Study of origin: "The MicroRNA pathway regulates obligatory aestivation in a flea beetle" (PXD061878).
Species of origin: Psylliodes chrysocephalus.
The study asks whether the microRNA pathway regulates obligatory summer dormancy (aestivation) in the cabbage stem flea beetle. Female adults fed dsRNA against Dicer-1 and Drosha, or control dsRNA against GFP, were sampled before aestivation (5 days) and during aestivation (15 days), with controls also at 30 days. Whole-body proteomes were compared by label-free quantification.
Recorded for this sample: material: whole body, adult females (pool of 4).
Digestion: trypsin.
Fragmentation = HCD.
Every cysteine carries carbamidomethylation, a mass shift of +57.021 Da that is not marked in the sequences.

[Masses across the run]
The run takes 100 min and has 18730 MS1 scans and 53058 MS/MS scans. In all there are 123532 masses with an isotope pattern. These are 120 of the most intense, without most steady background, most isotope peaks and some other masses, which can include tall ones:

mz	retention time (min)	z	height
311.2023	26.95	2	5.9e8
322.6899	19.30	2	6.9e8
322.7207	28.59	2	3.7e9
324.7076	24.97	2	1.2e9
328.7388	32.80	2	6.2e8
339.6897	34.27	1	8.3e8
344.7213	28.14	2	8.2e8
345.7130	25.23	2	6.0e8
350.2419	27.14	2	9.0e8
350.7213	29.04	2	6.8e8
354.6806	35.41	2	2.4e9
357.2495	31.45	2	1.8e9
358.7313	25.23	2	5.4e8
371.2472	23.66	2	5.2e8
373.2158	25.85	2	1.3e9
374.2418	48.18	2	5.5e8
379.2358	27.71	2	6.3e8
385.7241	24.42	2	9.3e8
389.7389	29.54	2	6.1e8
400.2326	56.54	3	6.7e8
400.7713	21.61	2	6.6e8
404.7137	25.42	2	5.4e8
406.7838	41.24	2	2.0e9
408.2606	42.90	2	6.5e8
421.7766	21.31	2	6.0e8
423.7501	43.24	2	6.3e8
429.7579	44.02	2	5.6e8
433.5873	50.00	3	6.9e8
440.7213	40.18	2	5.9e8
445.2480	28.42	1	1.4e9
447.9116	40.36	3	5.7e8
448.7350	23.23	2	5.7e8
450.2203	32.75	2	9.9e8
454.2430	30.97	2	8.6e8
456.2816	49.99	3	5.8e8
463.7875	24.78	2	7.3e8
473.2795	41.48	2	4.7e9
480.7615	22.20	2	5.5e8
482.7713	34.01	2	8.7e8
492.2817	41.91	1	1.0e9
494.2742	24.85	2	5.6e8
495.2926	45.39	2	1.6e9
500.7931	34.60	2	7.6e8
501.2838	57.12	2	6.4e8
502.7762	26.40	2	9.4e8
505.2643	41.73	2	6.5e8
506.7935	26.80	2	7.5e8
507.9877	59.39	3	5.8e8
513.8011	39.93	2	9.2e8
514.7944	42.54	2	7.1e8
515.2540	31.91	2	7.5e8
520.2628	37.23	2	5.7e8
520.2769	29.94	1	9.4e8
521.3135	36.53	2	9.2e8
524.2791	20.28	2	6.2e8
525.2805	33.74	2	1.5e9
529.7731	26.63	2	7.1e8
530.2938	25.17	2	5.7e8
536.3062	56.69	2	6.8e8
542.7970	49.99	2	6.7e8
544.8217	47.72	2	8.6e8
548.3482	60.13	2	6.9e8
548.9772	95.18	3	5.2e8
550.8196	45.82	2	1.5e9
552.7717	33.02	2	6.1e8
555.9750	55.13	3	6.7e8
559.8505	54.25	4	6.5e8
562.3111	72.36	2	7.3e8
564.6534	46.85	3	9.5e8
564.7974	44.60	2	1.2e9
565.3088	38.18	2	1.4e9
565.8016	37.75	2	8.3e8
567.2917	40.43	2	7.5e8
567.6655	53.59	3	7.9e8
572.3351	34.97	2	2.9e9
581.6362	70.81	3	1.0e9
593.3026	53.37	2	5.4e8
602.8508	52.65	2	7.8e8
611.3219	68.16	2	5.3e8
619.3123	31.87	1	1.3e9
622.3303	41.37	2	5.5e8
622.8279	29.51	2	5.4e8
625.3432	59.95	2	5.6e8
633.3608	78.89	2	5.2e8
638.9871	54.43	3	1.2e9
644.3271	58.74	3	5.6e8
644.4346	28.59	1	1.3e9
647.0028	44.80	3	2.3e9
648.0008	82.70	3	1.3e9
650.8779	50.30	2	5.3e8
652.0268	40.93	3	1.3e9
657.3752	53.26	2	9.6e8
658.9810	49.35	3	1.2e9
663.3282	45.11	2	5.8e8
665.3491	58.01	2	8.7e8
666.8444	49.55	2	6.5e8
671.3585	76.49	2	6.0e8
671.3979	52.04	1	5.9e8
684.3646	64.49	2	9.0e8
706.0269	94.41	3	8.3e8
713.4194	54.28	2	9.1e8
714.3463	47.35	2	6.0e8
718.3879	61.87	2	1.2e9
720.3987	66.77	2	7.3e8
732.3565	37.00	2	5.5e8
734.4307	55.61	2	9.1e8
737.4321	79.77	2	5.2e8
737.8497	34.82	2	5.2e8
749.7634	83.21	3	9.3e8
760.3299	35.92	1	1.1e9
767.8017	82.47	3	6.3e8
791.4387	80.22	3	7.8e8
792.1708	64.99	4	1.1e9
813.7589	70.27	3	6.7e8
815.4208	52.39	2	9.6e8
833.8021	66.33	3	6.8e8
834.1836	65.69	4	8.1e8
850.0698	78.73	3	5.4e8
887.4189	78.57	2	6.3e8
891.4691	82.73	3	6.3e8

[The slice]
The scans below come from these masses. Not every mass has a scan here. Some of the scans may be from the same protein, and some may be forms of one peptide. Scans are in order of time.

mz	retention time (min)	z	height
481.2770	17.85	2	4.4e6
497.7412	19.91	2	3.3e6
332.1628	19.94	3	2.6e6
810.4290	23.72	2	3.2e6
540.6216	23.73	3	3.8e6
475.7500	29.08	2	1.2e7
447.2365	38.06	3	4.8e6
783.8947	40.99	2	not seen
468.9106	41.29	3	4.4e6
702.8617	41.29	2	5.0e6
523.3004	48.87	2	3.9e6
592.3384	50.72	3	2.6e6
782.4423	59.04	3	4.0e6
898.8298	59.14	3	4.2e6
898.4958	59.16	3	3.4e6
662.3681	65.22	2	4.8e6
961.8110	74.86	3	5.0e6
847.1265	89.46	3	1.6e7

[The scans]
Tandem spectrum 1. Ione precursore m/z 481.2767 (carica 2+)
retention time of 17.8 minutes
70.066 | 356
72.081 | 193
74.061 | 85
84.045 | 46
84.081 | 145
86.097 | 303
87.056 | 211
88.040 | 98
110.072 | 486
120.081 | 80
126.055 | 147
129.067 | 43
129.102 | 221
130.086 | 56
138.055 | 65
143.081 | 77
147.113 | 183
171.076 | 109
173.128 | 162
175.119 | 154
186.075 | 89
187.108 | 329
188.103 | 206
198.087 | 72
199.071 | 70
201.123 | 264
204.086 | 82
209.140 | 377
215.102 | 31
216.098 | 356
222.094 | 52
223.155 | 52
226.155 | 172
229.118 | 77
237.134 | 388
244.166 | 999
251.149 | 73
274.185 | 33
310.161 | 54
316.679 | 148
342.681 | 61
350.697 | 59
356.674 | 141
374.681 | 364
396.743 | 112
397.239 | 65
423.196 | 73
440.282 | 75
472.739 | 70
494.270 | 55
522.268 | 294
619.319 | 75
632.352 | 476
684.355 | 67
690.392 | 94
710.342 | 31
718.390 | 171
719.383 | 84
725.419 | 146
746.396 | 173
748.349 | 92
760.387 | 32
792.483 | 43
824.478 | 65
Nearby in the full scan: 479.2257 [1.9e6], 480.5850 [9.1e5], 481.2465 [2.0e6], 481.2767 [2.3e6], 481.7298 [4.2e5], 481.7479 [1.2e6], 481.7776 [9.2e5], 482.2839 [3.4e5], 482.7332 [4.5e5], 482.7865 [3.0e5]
Proposed sequence: HVGEVPVPK
Chance of being right: 0.99
Source protein: Ig-like domain-containing protein (PSYICH_LOCUS13317, A0A9P0D3B4)
Explained peaks: 70.066 immonium P, 72.081 immonium V, 84.045 immonium E-H2O, 84.081 immonium K-NH3, 110.072 immonium H, 129.102 y1-H2O, 130.086 y1-NH3, 147.113 y1, 201.123 internal EV-CO, 209.140 a2, 226.155 y2-H2O, 229.118 internal EV, 237.134 b2, 244.166 y2, 310.161 b6^2, 350.697 b7-H2O^2, 423.196 b4, 440.282 y4, 494.270 a5, 522.268 b5, 619.319 b6, 690.392 a7, 718.390 b7, 725.419 y7, 824.478 y8

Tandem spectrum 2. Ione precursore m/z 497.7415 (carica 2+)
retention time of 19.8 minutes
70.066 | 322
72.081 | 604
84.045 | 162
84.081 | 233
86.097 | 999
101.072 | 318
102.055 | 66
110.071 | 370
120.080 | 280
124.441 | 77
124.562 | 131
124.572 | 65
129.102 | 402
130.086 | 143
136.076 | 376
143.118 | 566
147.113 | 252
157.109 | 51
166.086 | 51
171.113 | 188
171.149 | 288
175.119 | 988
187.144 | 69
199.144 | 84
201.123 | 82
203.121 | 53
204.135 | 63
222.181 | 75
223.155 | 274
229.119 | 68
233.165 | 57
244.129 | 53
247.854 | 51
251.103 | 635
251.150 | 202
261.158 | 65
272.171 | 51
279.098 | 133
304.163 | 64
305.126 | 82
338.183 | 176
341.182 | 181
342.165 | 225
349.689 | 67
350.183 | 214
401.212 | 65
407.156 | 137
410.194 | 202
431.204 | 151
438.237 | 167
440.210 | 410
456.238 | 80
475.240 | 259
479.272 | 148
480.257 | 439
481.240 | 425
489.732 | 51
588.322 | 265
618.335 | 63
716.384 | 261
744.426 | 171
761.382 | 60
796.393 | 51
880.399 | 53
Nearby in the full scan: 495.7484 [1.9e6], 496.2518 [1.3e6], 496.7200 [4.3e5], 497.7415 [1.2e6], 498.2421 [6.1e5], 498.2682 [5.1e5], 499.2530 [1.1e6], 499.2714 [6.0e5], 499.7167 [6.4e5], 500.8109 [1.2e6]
Proposed sequence: DYQLHYR
Chance of being right: 0.95
Source protein: Ig-like domain-containing protein (PSYICH_LOCUS13317, A0A9P0D3B4)
Explained peaks: 84.045 immonium Q-NH3, 86.097 immonium L/I, 101.072 immonium Q, 110.071 immonium H, 136.076 immonium Y, 157.109 y1-H2O, 175.119 y1, 251.103 a2, 279.098 b2, 338.183 y2, 350.183 y5-NH3^2, 407.156 b3, 475.240 y3, 588.322 y4, 716.384 y5

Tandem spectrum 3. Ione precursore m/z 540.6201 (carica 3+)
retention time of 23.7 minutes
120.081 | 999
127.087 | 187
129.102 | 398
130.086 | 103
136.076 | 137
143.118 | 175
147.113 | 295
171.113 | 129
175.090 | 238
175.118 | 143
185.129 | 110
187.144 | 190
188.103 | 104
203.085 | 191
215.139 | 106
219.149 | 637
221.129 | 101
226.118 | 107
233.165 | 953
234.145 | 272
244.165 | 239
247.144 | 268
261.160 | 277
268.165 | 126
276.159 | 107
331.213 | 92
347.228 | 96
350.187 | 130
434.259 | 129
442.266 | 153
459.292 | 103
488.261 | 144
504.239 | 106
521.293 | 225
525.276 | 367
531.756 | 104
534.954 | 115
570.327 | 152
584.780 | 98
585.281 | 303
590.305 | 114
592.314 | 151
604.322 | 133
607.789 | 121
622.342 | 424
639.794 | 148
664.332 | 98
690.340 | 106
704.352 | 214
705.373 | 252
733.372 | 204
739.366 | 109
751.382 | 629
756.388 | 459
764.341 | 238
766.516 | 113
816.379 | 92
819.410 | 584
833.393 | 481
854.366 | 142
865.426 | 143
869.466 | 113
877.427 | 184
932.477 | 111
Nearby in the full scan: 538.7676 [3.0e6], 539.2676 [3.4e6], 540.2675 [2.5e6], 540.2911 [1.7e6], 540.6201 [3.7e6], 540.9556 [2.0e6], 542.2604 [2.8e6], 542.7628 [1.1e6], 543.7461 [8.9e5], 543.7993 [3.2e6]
Proposed sequence: KVDVQEGIETSSISK
Chance of being right: 0.99
Source protein: Ig-like domain-containing protein (PSYICH_LOCUS13317, A0A9P0D3B4)
Explained peaks: 129.102 y1-H2O, 130.086 y1-NH3, 147.113 y1, 234.145 y2, 347.228 y3, 350.187 b6^2, 434.259 y4, 442.266 b4, 521.293 y5, 570.327 b5, 585.281 b11-NH3^2, 622.342 y6, 733.372 y7-H2O, 739.366 b7-NH3, 751.382 y7, 756.388 b7, 869.466 b8

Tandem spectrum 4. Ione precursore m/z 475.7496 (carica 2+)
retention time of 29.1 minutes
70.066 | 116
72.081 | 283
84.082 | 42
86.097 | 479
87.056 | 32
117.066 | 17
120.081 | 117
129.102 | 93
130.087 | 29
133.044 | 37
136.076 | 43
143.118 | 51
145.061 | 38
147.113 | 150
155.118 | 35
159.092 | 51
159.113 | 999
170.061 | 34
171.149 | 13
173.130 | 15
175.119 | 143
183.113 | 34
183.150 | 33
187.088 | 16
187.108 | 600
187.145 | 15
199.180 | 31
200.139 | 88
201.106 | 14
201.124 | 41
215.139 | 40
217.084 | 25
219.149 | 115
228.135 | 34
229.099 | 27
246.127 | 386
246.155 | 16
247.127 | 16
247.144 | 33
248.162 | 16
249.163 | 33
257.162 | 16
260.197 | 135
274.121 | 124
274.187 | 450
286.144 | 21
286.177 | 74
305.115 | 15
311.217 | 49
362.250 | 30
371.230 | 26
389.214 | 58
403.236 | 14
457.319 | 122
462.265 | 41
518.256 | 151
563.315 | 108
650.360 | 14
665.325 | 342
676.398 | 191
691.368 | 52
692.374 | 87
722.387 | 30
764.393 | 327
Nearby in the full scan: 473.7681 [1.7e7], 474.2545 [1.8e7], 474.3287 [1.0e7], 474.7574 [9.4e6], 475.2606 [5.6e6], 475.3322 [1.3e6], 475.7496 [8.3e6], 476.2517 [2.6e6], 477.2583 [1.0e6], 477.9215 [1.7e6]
Proposed sequence: SVVFEDVR
Chance of being right: 0.99
Source protein: Ig-like domain-containing protein (PSYICH_LOCUS13317, A0A9P0D3B4)
Explained peaks: 72.081 immonium V, 120.081 immonium F, 159.113 a2, 175.119 y1, 187.108 b2, 219.149 internal VF-CO, 247.144 internal VF, 257.162 y2-NH3, 274.187 y2, 286.177 b3, 389.214 y3, 518.256 y4, 665.325 y5, 764.393 y6

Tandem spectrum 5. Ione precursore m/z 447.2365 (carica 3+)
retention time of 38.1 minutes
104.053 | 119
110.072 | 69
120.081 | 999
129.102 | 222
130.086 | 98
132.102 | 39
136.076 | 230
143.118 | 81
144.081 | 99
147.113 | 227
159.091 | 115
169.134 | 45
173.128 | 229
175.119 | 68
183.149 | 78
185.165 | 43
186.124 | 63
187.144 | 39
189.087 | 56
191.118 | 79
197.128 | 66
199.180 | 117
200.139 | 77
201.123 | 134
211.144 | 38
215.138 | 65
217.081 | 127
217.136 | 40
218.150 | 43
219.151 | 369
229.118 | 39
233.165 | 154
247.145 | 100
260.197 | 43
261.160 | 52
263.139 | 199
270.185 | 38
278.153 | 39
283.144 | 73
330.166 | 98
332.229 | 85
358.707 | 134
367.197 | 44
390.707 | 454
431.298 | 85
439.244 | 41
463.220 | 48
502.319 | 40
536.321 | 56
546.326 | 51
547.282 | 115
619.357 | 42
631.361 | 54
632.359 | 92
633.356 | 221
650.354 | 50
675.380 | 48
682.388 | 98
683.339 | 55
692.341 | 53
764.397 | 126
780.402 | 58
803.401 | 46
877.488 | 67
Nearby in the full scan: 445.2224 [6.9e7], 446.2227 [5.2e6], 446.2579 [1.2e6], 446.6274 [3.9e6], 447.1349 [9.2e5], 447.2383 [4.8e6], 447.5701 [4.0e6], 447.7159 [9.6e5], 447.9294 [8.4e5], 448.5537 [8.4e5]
Proposed sequence: FVTDLMSDVGKK
Chance of being right: 0.99
Source protein: Ig-like domain-containing protein (PSYICH_LOCUS13317, A0A9P0D3B4)
Explained peaks: 104.053 immonium M, 120.081 immonium F, 129.102 y1-H2O, 130.086 y1-NH3, 147.113 y1, 219.151 a2, 247.145 b2, 330.166 internal TDL, 332.229 y3, 431.298 y4, 439.244 y8^2, 463.220 b4, 546.326 y5, 547.282 y10^2, 633.356 y6, 764.397 y7, 877.488 y8

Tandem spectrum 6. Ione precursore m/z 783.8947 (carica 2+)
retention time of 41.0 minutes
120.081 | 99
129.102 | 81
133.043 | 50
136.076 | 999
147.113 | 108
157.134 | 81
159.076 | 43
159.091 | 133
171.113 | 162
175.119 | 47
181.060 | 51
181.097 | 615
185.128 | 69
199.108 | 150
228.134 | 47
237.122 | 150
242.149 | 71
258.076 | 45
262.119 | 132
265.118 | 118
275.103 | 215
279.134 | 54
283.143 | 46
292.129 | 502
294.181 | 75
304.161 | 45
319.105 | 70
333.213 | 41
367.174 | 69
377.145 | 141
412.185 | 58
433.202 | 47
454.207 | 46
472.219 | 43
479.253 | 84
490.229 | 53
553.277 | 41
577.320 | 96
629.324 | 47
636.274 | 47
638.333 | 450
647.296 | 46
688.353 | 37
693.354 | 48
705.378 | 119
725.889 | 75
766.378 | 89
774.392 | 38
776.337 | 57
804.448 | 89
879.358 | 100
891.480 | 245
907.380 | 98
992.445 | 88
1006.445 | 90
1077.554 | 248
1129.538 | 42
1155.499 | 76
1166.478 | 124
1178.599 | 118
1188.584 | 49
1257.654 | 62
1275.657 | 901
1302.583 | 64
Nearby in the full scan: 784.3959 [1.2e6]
Proposed sequence: YQPTWSVQSTLEK
Chance of being right: 0.99
Source protein: Ig-like domain-containing protein (PSYICH_LOCUS13317, A0A9P0D3B4)
Explained peaks: 129.102 y1-H2O, 136.076 immonium Y, 147.113 y1, 159.091 immonium W, 171.113 internal PT-CO, 181.097 internal PT-H2O, 199.108 internal PT, 228.134 internal VQ, 275.103 b2-NH3, 292.129 b2, 472.219 b4-H2O, 490.229 b4, 577.320 y5, 629.324 y11-H2O^2, 638.333 y11^2, 688.353 y6-NH3, 693.354 y12-H2O^2, 705.378 y6, 804.448 y7, 891.480 y8, 1077.554 y9, 1178.599 y10, 1257.654 y11-H2O, 1275.657 y11

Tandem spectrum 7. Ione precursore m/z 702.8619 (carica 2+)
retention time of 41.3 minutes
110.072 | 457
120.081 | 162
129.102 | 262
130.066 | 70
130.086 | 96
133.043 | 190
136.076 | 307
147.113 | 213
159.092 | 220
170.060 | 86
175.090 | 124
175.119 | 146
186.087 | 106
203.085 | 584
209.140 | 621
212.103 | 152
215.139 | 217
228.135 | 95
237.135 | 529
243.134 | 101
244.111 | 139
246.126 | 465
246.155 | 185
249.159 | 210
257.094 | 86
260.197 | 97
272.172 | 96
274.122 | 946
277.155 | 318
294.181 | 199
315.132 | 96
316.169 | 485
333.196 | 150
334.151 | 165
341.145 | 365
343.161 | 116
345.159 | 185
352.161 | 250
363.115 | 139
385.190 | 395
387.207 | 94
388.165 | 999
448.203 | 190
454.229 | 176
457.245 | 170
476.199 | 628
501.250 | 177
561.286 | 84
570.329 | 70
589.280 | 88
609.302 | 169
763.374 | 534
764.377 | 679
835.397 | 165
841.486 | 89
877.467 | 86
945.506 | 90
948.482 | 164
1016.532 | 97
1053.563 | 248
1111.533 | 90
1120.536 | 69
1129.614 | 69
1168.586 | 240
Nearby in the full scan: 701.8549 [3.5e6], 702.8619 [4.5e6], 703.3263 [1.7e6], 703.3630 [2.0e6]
Proposed sequence: HVDPDTGLIYFK
Chance of being right: 0.99
Source protein: Ig-like domain-containing protein (PSYICH_LOCUS13317, A0A9P0D3B4)
Explained peaks: 110.072 immonium H, 120.081 immonium F, 129.102 y1-H2O, 130.086 y1-NH3, 136.076 immonium Y, 147.113 y1, 209.140 a2, 237.135 b2, 277.155 y2-NH3, 294.181 y2, 334.151 b3-H2O, 352.161 b3, 457.245 y3, 570.329 y4, 835.397 b8, 841.486 y7, 948.482 b9, 1053.563 y9, 1111.533 b10, 1168.586 y10

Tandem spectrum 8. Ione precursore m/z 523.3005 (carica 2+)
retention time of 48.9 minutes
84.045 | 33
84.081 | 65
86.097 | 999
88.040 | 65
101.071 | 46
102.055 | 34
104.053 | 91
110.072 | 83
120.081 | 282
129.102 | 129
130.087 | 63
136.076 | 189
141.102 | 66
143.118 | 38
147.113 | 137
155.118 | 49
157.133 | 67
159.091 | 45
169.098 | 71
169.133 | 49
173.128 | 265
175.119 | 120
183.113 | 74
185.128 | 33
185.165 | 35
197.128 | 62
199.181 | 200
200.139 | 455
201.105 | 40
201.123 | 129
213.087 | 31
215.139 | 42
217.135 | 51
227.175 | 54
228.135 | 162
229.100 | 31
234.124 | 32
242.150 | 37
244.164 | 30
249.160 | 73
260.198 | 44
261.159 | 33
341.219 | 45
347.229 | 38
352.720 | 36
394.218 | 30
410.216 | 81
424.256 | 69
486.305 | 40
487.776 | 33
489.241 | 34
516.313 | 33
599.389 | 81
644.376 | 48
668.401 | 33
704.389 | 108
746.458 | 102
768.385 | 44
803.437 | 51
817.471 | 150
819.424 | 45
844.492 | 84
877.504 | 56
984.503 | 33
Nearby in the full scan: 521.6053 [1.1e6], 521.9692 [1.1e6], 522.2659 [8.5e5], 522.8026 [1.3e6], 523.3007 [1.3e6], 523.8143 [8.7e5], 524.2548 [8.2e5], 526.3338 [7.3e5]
Proposed sequence: APMFITPLR
Chance of being right: 0.75
Other candidates: something unlisted - 0.25
Source protein: Ig-like domain-containing protein (PSYICH_LOCUS13317, A0A9P0D3B4), if the peptide is right
Explained peaks: 86.097 immonium L/I, 104.053 immonium M, 120.081 immonium F, 141.102 a2, 169.098 b2, 175.119 y1, 486.305 y4, 487.776 y8^2, 599.389 y5, 746.458 y6, 877.504 y7

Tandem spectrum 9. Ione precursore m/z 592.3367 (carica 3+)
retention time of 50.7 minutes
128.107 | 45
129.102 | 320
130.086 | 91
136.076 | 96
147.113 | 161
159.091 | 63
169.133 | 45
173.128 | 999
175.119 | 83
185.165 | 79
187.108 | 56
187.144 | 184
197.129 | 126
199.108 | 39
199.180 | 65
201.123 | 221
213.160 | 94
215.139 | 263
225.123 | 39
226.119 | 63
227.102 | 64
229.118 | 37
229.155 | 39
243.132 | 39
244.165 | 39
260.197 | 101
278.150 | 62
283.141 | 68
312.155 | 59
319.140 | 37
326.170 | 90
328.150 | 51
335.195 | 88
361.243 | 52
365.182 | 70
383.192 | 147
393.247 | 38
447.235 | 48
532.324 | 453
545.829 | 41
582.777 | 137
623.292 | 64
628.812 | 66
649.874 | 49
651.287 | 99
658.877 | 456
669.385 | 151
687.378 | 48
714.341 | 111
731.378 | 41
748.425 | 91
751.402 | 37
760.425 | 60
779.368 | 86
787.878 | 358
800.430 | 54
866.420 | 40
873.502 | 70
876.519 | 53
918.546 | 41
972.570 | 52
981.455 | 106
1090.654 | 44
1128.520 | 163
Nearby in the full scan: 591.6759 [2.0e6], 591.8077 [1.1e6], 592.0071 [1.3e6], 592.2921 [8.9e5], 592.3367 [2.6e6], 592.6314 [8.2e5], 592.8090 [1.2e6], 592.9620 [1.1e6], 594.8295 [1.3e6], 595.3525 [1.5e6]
Proposed sequence: EITIPETIKPVIYEK at M+2
Chance of being right: 0.75
Other candidates: something unlisted - 0.25
Source protein: Ig-like domain-containing protein (PSYICH_LOCUS13317, A0A9P0D3B4), if the peptide is right
Explained peaks: 129.102 y1-H2O, 130.086 y1-NH3, 136.076 immonium Y, 147.113 y1, 215.139 a2, 225.123 b2-H2O, 243.132 b2, 326.170 b3-H2O, 328.150 internal PET, 545.829 y9^2, 649.874 y11-H2O^2, 658.877 y11^2, 748.425 y6, 876.519 y7, 972.570 y8-NH3, 1090.654 y9

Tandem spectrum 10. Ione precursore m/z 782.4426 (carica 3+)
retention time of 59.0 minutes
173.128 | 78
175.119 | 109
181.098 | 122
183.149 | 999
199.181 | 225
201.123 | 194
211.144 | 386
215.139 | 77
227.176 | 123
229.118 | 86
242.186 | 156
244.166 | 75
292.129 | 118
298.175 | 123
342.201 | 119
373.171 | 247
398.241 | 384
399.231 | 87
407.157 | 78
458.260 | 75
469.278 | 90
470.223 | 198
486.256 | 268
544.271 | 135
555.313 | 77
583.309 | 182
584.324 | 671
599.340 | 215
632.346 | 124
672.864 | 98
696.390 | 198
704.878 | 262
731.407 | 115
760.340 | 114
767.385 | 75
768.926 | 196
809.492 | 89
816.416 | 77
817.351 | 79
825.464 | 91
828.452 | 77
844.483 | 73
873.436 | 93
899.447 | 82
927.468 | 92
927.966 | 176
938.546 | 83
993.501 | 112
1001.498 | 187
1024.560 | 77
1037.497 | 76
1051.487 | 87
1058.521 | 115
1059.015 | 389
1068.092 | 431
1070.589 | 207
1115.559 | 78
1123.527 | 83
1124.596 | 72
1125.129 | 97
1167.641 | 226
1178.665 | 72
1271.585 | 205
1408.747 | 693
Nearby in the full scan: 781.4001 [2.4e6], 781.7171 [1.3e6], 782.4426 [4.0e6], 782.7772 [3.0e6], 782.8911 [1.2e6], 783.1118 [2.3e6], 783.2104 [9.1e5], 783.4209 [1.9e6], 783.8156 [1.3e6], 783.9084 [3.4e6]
Proposed sequence: PISGDLILKPGSPPEIVYAPGPK
Chance of being right: 0.99
Source protein: Ig-like domain-containing protein (PSYICH_LOCUS13317, A0A9P0D3B4)
Explained peaks: 173.128 internal IS-CO, 183.149 a2, 199.181 internal LI-CO, 201.123 internal IS, 211.144 b2, 227.176 internal LI, 229.118 internal DL, 242.186 internal LK, 244.166 y2, 298.175 b3, 342.201 internal DLI, 373.171 internal ISGD, 398.241 y4, 469.278 y5, 470.223 b5, 555.313 a6, 583.309 b6, 584.324 y11^2, 632.346 y6, 696.390 b7, 704.878 y14^2, 731.407 y7, 768.926 y15^2, 825.464 y16^2, 844.483 y8, 938.546 y18^2, 1024.560 y20^2, 1068.092 y21^2, 1070.589 y10, 1167.641 y11, 1178.665 b12, 1408.747 y14

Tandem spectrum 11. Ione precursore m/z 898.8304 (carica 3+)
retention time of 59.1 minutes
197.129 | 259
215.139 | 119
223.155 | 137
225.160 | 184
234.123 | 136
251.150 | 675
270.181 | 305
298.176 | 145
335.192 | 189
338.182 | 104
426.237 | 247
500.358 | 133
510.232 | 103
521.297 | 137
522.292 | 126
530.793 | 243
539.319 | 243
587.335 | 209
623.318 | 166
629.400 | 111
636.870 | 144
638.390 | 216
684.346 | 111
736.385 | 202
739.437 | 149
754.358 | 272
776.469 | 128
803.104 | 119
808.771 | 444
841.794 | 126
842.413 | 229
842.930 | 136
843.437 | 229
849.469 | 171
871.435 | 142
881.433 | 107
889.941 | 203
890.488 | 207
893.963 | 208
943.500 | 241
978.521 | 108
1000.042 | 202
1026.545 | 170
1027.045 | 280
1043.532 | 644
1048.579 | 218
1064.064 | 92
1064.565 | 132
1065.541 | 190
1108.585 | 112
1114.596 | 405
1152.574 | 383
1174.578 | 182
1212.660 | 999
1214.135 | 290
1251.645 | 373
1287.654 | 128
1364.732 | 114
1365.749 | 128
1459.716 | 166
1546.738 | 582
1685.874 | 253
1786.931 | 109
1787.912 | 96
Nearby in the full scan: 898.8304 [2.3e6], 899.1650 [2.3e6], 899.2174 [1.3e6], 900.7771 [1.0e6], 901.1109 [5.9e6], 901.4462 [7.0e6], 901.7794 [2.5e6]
Proposed sequence: AVVPVTQIVTPSHIVSSELSQSVTSK at M+1
Chance of being right: 0.99
Source protein: Ig-like domain-containing protein (PSYICH_LOCUS13317, A0A9P0D3B4)
Explained peaks: 270.181 b3, 298.176 internal PVT, 335.192 y3, 338.182 internal SHI, 426.237 internal PVTQ, 521.297 y5, 539.319 internal PVTQI, 638.390 internal PVTQIV, 736.385 y7, 808.771 y23^3, 841.794 y24^3, 843.437 y16^2, 849.469 y8, 893.963 y17^2, 943.500 y18^2, 978.521 y9, 1000.042 y19^2, 1064.064 y20^2, 1064.565 y20^2 13C, 1065.541 y10, 1114.596 y21^2, 1152.574 y11, 1212.660 y23^2, 1251.645 y12, 1364.732 y13, 1685.874 y16, 1786.931 y17

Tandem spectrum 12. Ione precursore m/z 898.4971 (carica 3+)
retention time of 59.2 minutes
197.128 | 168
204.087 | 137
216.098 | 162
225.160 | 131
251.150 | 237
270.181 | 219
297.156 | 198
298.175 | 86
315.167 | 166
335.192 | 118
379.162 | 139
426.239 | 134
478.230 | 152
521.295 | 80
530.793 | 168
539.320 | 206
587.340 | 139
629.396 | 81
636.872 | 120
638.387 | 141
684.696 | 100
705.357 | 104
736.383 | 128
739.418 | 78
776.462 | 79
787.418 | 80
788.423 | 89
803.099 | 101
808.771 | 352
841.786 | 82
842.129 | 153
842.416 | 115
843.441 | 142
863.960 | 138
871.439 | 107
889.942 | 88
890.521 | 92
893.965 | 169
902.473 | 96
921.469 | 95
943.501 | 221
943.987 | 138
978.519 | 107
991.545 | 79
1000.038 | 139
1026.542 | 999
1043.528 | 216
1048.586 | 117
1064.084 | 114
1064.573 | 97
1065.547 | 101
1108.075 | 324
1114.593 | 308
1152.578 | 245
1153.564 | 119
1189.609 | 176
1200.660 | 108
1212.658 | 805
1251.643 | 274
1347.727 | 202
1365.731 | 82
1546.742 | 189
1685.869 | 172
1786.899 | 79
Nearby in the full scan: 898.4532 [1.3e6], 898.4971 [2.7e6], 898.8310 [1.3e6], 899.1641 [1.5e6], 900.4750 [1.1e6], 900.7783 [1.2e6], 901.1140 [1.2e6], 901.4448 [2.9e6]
Proposed sequence: AVVPVTQIVTPSHIVSSELSQSVTSK
Chance of being right: 0.99
Source protein: Ig-like domain-containing protein (PSYICH_LOCUS13317, A0A9P0D3B4)
Explained peaks: 270.181 b3, 297.156 internal QSV-H2O, 298.175 internal PVT, 315.167 internal QSV, 335.192 y3, 521.295 y5, 539.320 internal PVTQI, 638.387 internal PVTQIV, 736.383 y7, 808.771 y23^3, 843.441 y16^2, 893.965 y17^2, 943.501 y18^2, 978.519 y9, 1000.038 y19^2, 1064.084 y20^2, 1065.547 y10, 1114.593 y21^2, 1152.578 y11, 1212.658 y23^2, 1251.643 y12, 1685.869 y16, 1786.899 y17

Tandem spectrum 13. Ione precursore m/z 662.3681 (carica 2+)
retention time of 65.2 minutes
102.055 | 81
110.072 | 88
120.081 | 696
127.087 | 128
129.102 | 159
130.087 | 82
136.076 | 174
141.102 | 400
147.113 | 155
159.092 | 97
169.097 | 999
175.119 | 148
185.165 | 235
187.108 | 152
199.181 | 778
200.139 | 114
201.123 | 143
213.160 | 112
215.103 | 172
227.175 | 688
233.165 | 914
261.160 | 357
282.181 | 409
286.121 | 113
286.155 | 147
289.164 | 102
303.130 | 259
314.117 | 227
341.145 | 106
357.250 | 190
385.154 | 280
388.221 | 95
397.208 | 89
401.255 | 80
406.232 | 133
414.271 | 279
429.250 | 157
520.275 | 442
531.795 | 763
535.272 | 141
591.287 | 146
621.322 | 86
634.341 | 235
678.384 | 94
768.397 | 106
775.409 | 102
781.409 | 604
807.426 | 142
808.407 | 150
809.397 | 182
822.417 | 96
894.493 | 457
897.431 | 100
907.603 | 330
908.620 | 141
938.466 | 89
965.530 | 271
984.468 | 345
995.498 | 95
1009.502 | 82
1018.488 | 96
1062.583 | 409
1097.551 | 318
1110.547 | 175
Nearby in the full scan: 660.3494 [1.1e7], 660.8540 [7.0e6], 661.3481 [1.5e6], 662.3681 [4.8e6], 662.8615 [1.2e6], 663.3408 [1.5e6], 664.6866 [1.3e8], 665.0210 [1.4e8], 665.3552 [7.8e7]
Proposed sequence: ILLSEFTPFEK
Chance of being right: 0.90
Source protein: Ig-like domain-containing protein (PSYICH_LOCUS13317, A0A9P0D3B4)
Explained peaks: 102.055 immonium E, 120.081 immonium F, 129.102 y1-H2O, 130.087 y1-NH3, 147.113 y1, 199.181 a2, 227.175 b2, 520.275 y4, 621.322 y5, 768.397 y6, 897.431 y7, 984.468 y8, 1097.551 y9
Likely interfering peptide: LFPAIFVEATSK, 2+, precursor 661.87. Ions: 261.160 b2, 406.232 y4, 429.250 b4, 535.272 y5, 634.341 y6, 781.409 y7, 894.493 y8, 965.530 y9, 1062.583 y10

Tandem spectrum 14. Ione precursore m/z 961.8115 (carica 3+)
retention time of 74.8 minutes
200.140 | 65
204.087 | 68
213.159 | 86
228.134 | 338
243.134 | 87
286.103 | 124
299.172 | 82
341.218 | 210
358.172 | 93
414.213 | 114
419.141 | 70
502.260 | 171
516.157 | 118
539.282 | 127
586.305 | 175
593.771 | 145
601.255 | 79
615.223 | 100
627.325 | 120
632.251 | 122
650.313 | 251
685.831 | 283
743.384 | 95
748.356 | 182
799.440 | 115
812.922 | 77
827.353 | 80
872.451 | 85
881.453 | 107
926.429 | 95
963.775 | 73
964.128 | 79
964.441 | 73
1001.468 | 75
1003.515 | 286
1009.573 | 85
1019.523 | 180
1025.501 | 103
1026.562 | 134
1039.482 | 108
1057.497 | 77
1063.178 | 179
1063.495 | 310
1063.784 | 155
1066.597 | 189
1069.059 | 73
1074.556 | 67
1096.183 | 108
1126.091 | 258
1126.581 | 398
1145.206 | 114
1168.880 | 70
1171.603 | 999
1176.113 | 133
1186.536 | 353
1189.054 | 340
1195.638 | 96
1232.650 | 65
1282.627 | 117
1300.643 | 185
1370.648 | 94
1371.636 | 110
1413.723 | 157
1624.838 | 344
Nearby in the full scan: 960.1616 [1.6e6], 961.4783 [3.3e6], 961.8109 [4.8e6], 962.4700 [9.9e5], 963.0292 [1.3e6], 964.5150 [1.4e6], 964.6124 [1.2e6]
Proposed sequence: ATNAGGEAQSIADIAVIEPAPDSMVEVVK at M+1
Chance of being right: 0.90
Source protein: Ig-like domain-containing protein (PSYICH_LOCUS13317, A0A9P0D3B4)
Explained peaks: 358.172 b4, 502.260 y9^2, 586.305 y11^2, 601.255 b7, 1003.515 y9, 1074.556 y10, 1171.603 y11, 1186.536 b13, 1282.627 y12-H2O, 1300.643 y12, 1370.648 b15, 1413.723 y13

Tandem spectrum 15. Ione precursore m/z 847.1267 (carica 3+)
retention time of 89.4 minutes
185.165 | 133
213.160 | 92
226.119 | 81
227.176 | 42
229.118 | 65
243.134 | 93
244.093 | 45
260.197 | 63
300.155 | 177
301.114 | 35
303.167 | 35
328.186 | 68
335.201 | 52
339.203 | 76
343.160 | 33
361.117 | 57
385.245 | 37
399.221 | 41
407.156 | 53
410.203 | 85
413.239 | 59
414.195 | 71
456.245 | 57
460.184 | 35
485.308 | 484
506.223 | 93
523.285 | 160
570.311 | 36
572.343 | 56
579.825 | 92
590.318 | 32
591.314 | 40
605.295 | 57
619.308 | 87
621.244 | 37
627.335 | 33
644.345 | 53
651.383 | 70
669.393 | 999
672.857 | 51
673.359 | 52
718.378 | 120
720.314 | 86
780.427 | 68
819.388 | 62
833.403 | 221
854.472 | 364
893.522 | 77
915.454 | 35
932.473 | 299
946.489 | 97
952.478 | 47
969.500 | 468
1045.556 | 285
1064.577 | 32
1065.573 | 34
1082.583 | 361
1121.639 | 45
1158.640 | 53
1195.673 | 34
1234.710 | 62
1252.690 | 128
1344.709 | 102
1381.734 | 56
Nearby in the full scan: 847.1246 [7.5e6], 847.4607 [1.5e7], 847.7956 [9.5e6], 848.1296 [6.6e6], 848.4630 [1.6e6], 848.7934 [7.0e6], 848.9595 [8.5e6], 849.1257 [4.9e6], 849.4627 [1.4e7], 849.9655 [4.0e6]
Proposed sequence: IVDQYVDVILEGILDGQPSPQIK
Chance of being right: 0.99
Source protein: Ig-like domain-containing protein (PSYICH_LOCUS13317, A0A9P0D3B4)
Explained peaks: 185.165 a2, 213.160 b2, 226.119 internal QP, 227.176 internal IL, 229.118 internal LD, 243.134 internal LE, 244.093 internal DQ, 260.197 y2, 300.155 internal LEG, 301.114 internal DGQ, 328.186 b3, 335.201 y6^2, 339.203 internal PQI, 343.160 internal VDQ, 399.221 internal GILD, 407.156 internal DQY, 410.203 internal QPSP, 413.239 internal ILEG, 414.195 internal LDGQ, 456.245 b4, 485.308 y4, 506.223 internal VDQY, 523.285 internal PSPQI, 572.343 y5, 591.314 a5, 619.308 b5, 651.383 y6-H2O, 669.393 y6, 718.378 b6, 780.427 y7-NH3, 833.403 b7, 854.472 y8, 915.454 b8-NH3, 932.473 b8, 952.478 y9-NH3, 969.500 y9, 1045.556 b9, 1064.577 y10-H2O, 1065.573 y10-H2O 13C, 1082.583 y10, 1158.640 b10, 1195.673 y11, 1252.690 y12, 1344.709 b12, 1381.734 y13

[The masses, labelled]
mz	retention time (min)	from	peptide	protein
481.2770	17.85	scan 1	HVGEVPVPK	Ig-like domain-containing protein (A0A9P0D3B4)
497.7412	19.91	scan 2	DYQLHYR	Ig-like domain-containing protein (A0A9P0D3B4)
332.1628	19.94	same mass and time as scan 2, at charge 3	DYQLHYR	Ig-like domain-containing protein (A0A9P0D3B4)
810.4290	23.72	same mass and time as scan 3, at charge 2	KVDVQEGIETSSISK	Ig-like domain-containing protein (A0A9P0D3B4)
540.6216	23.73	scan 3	KVDVQEGIETSSISK	Ig-like domain-containing protein (A0A9P0D3B4)
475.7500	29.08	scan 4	SVVFEDVR	Ig-like domain-containing protein (A0A9P0D3B4)
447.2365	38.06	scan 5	FVTDLMSDVGKK	Ig-like domain-containing protein (A0A9P0D3B4)
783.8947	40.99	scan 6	YQPTWSVQSTLEK	Ig-like domain-containing protein (A0A9P0D3B4)
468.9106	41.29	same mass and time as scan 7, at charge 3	HVDPDTGLIYFK	Ig-like domain-containing protein (A0A9P0D3B4)
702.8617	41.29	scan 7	HVDPDTGLIYFK	Ig-like domain-containing protein (A0A9P0D3B4)
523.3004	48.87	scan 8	APMFITPLR (uncertain)	Ig-like domain-containing protein (A0A9P0D3B4), if the peptide is right
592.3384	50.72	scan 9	EITIPETIKPVIYEK at M+2 (uncertain)	Ig-like domain-containing protein (A0A9P0D3B4), if the peptide is right
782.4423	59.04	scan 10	PISGDLILKPGSPPEIVYAPGPK	Ig-like domain-containing protein (A0A9P0D3B4)
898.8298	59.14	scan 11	AVVPVTQIVTPSHIVSSELSQSVTSK at M+1	Ig-like domain-containing protein (A0A9P0D3B4)
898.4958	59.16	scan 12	AVVPVTQIVTPSHIVSSELSQSVTSK	Ig-like domain-containing protein (A0A9P0D3B4)
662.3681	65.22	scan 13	ILLSEFTPFEK	Ig-like domain-containing protein (A0A9P0D3B4)
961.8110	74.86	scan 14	ATNAGGEAQSIADIAVIEPAPDSMVEVVK at M+1	Ig-like domain-containing protein (A0A9P0D3B4)
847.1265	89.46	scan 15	IVDQYVDVILEGILDGQPSPQIK	Ig-like domain-containing protein (A0A9P0D3B4)

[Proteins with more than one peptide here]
- Scans 1, 2, 3, 4, 5, 6, 7, 10, 11, 12, 13, 14 and 15: 12 peptides of Ig-like domain-containing protein (PSYICH_LOCUS13317, A0A9P0D3B4). These scans cover residues 2239-2261, 2401-2437, 2457-2482, 2544-2558, 2797-2809, 2984-2994, 3345-3367, 3603-3614, 3645-3656, 3673-3681 and 3859-3865 of its 3913 residues. Scans 8 and 9 may belong here too.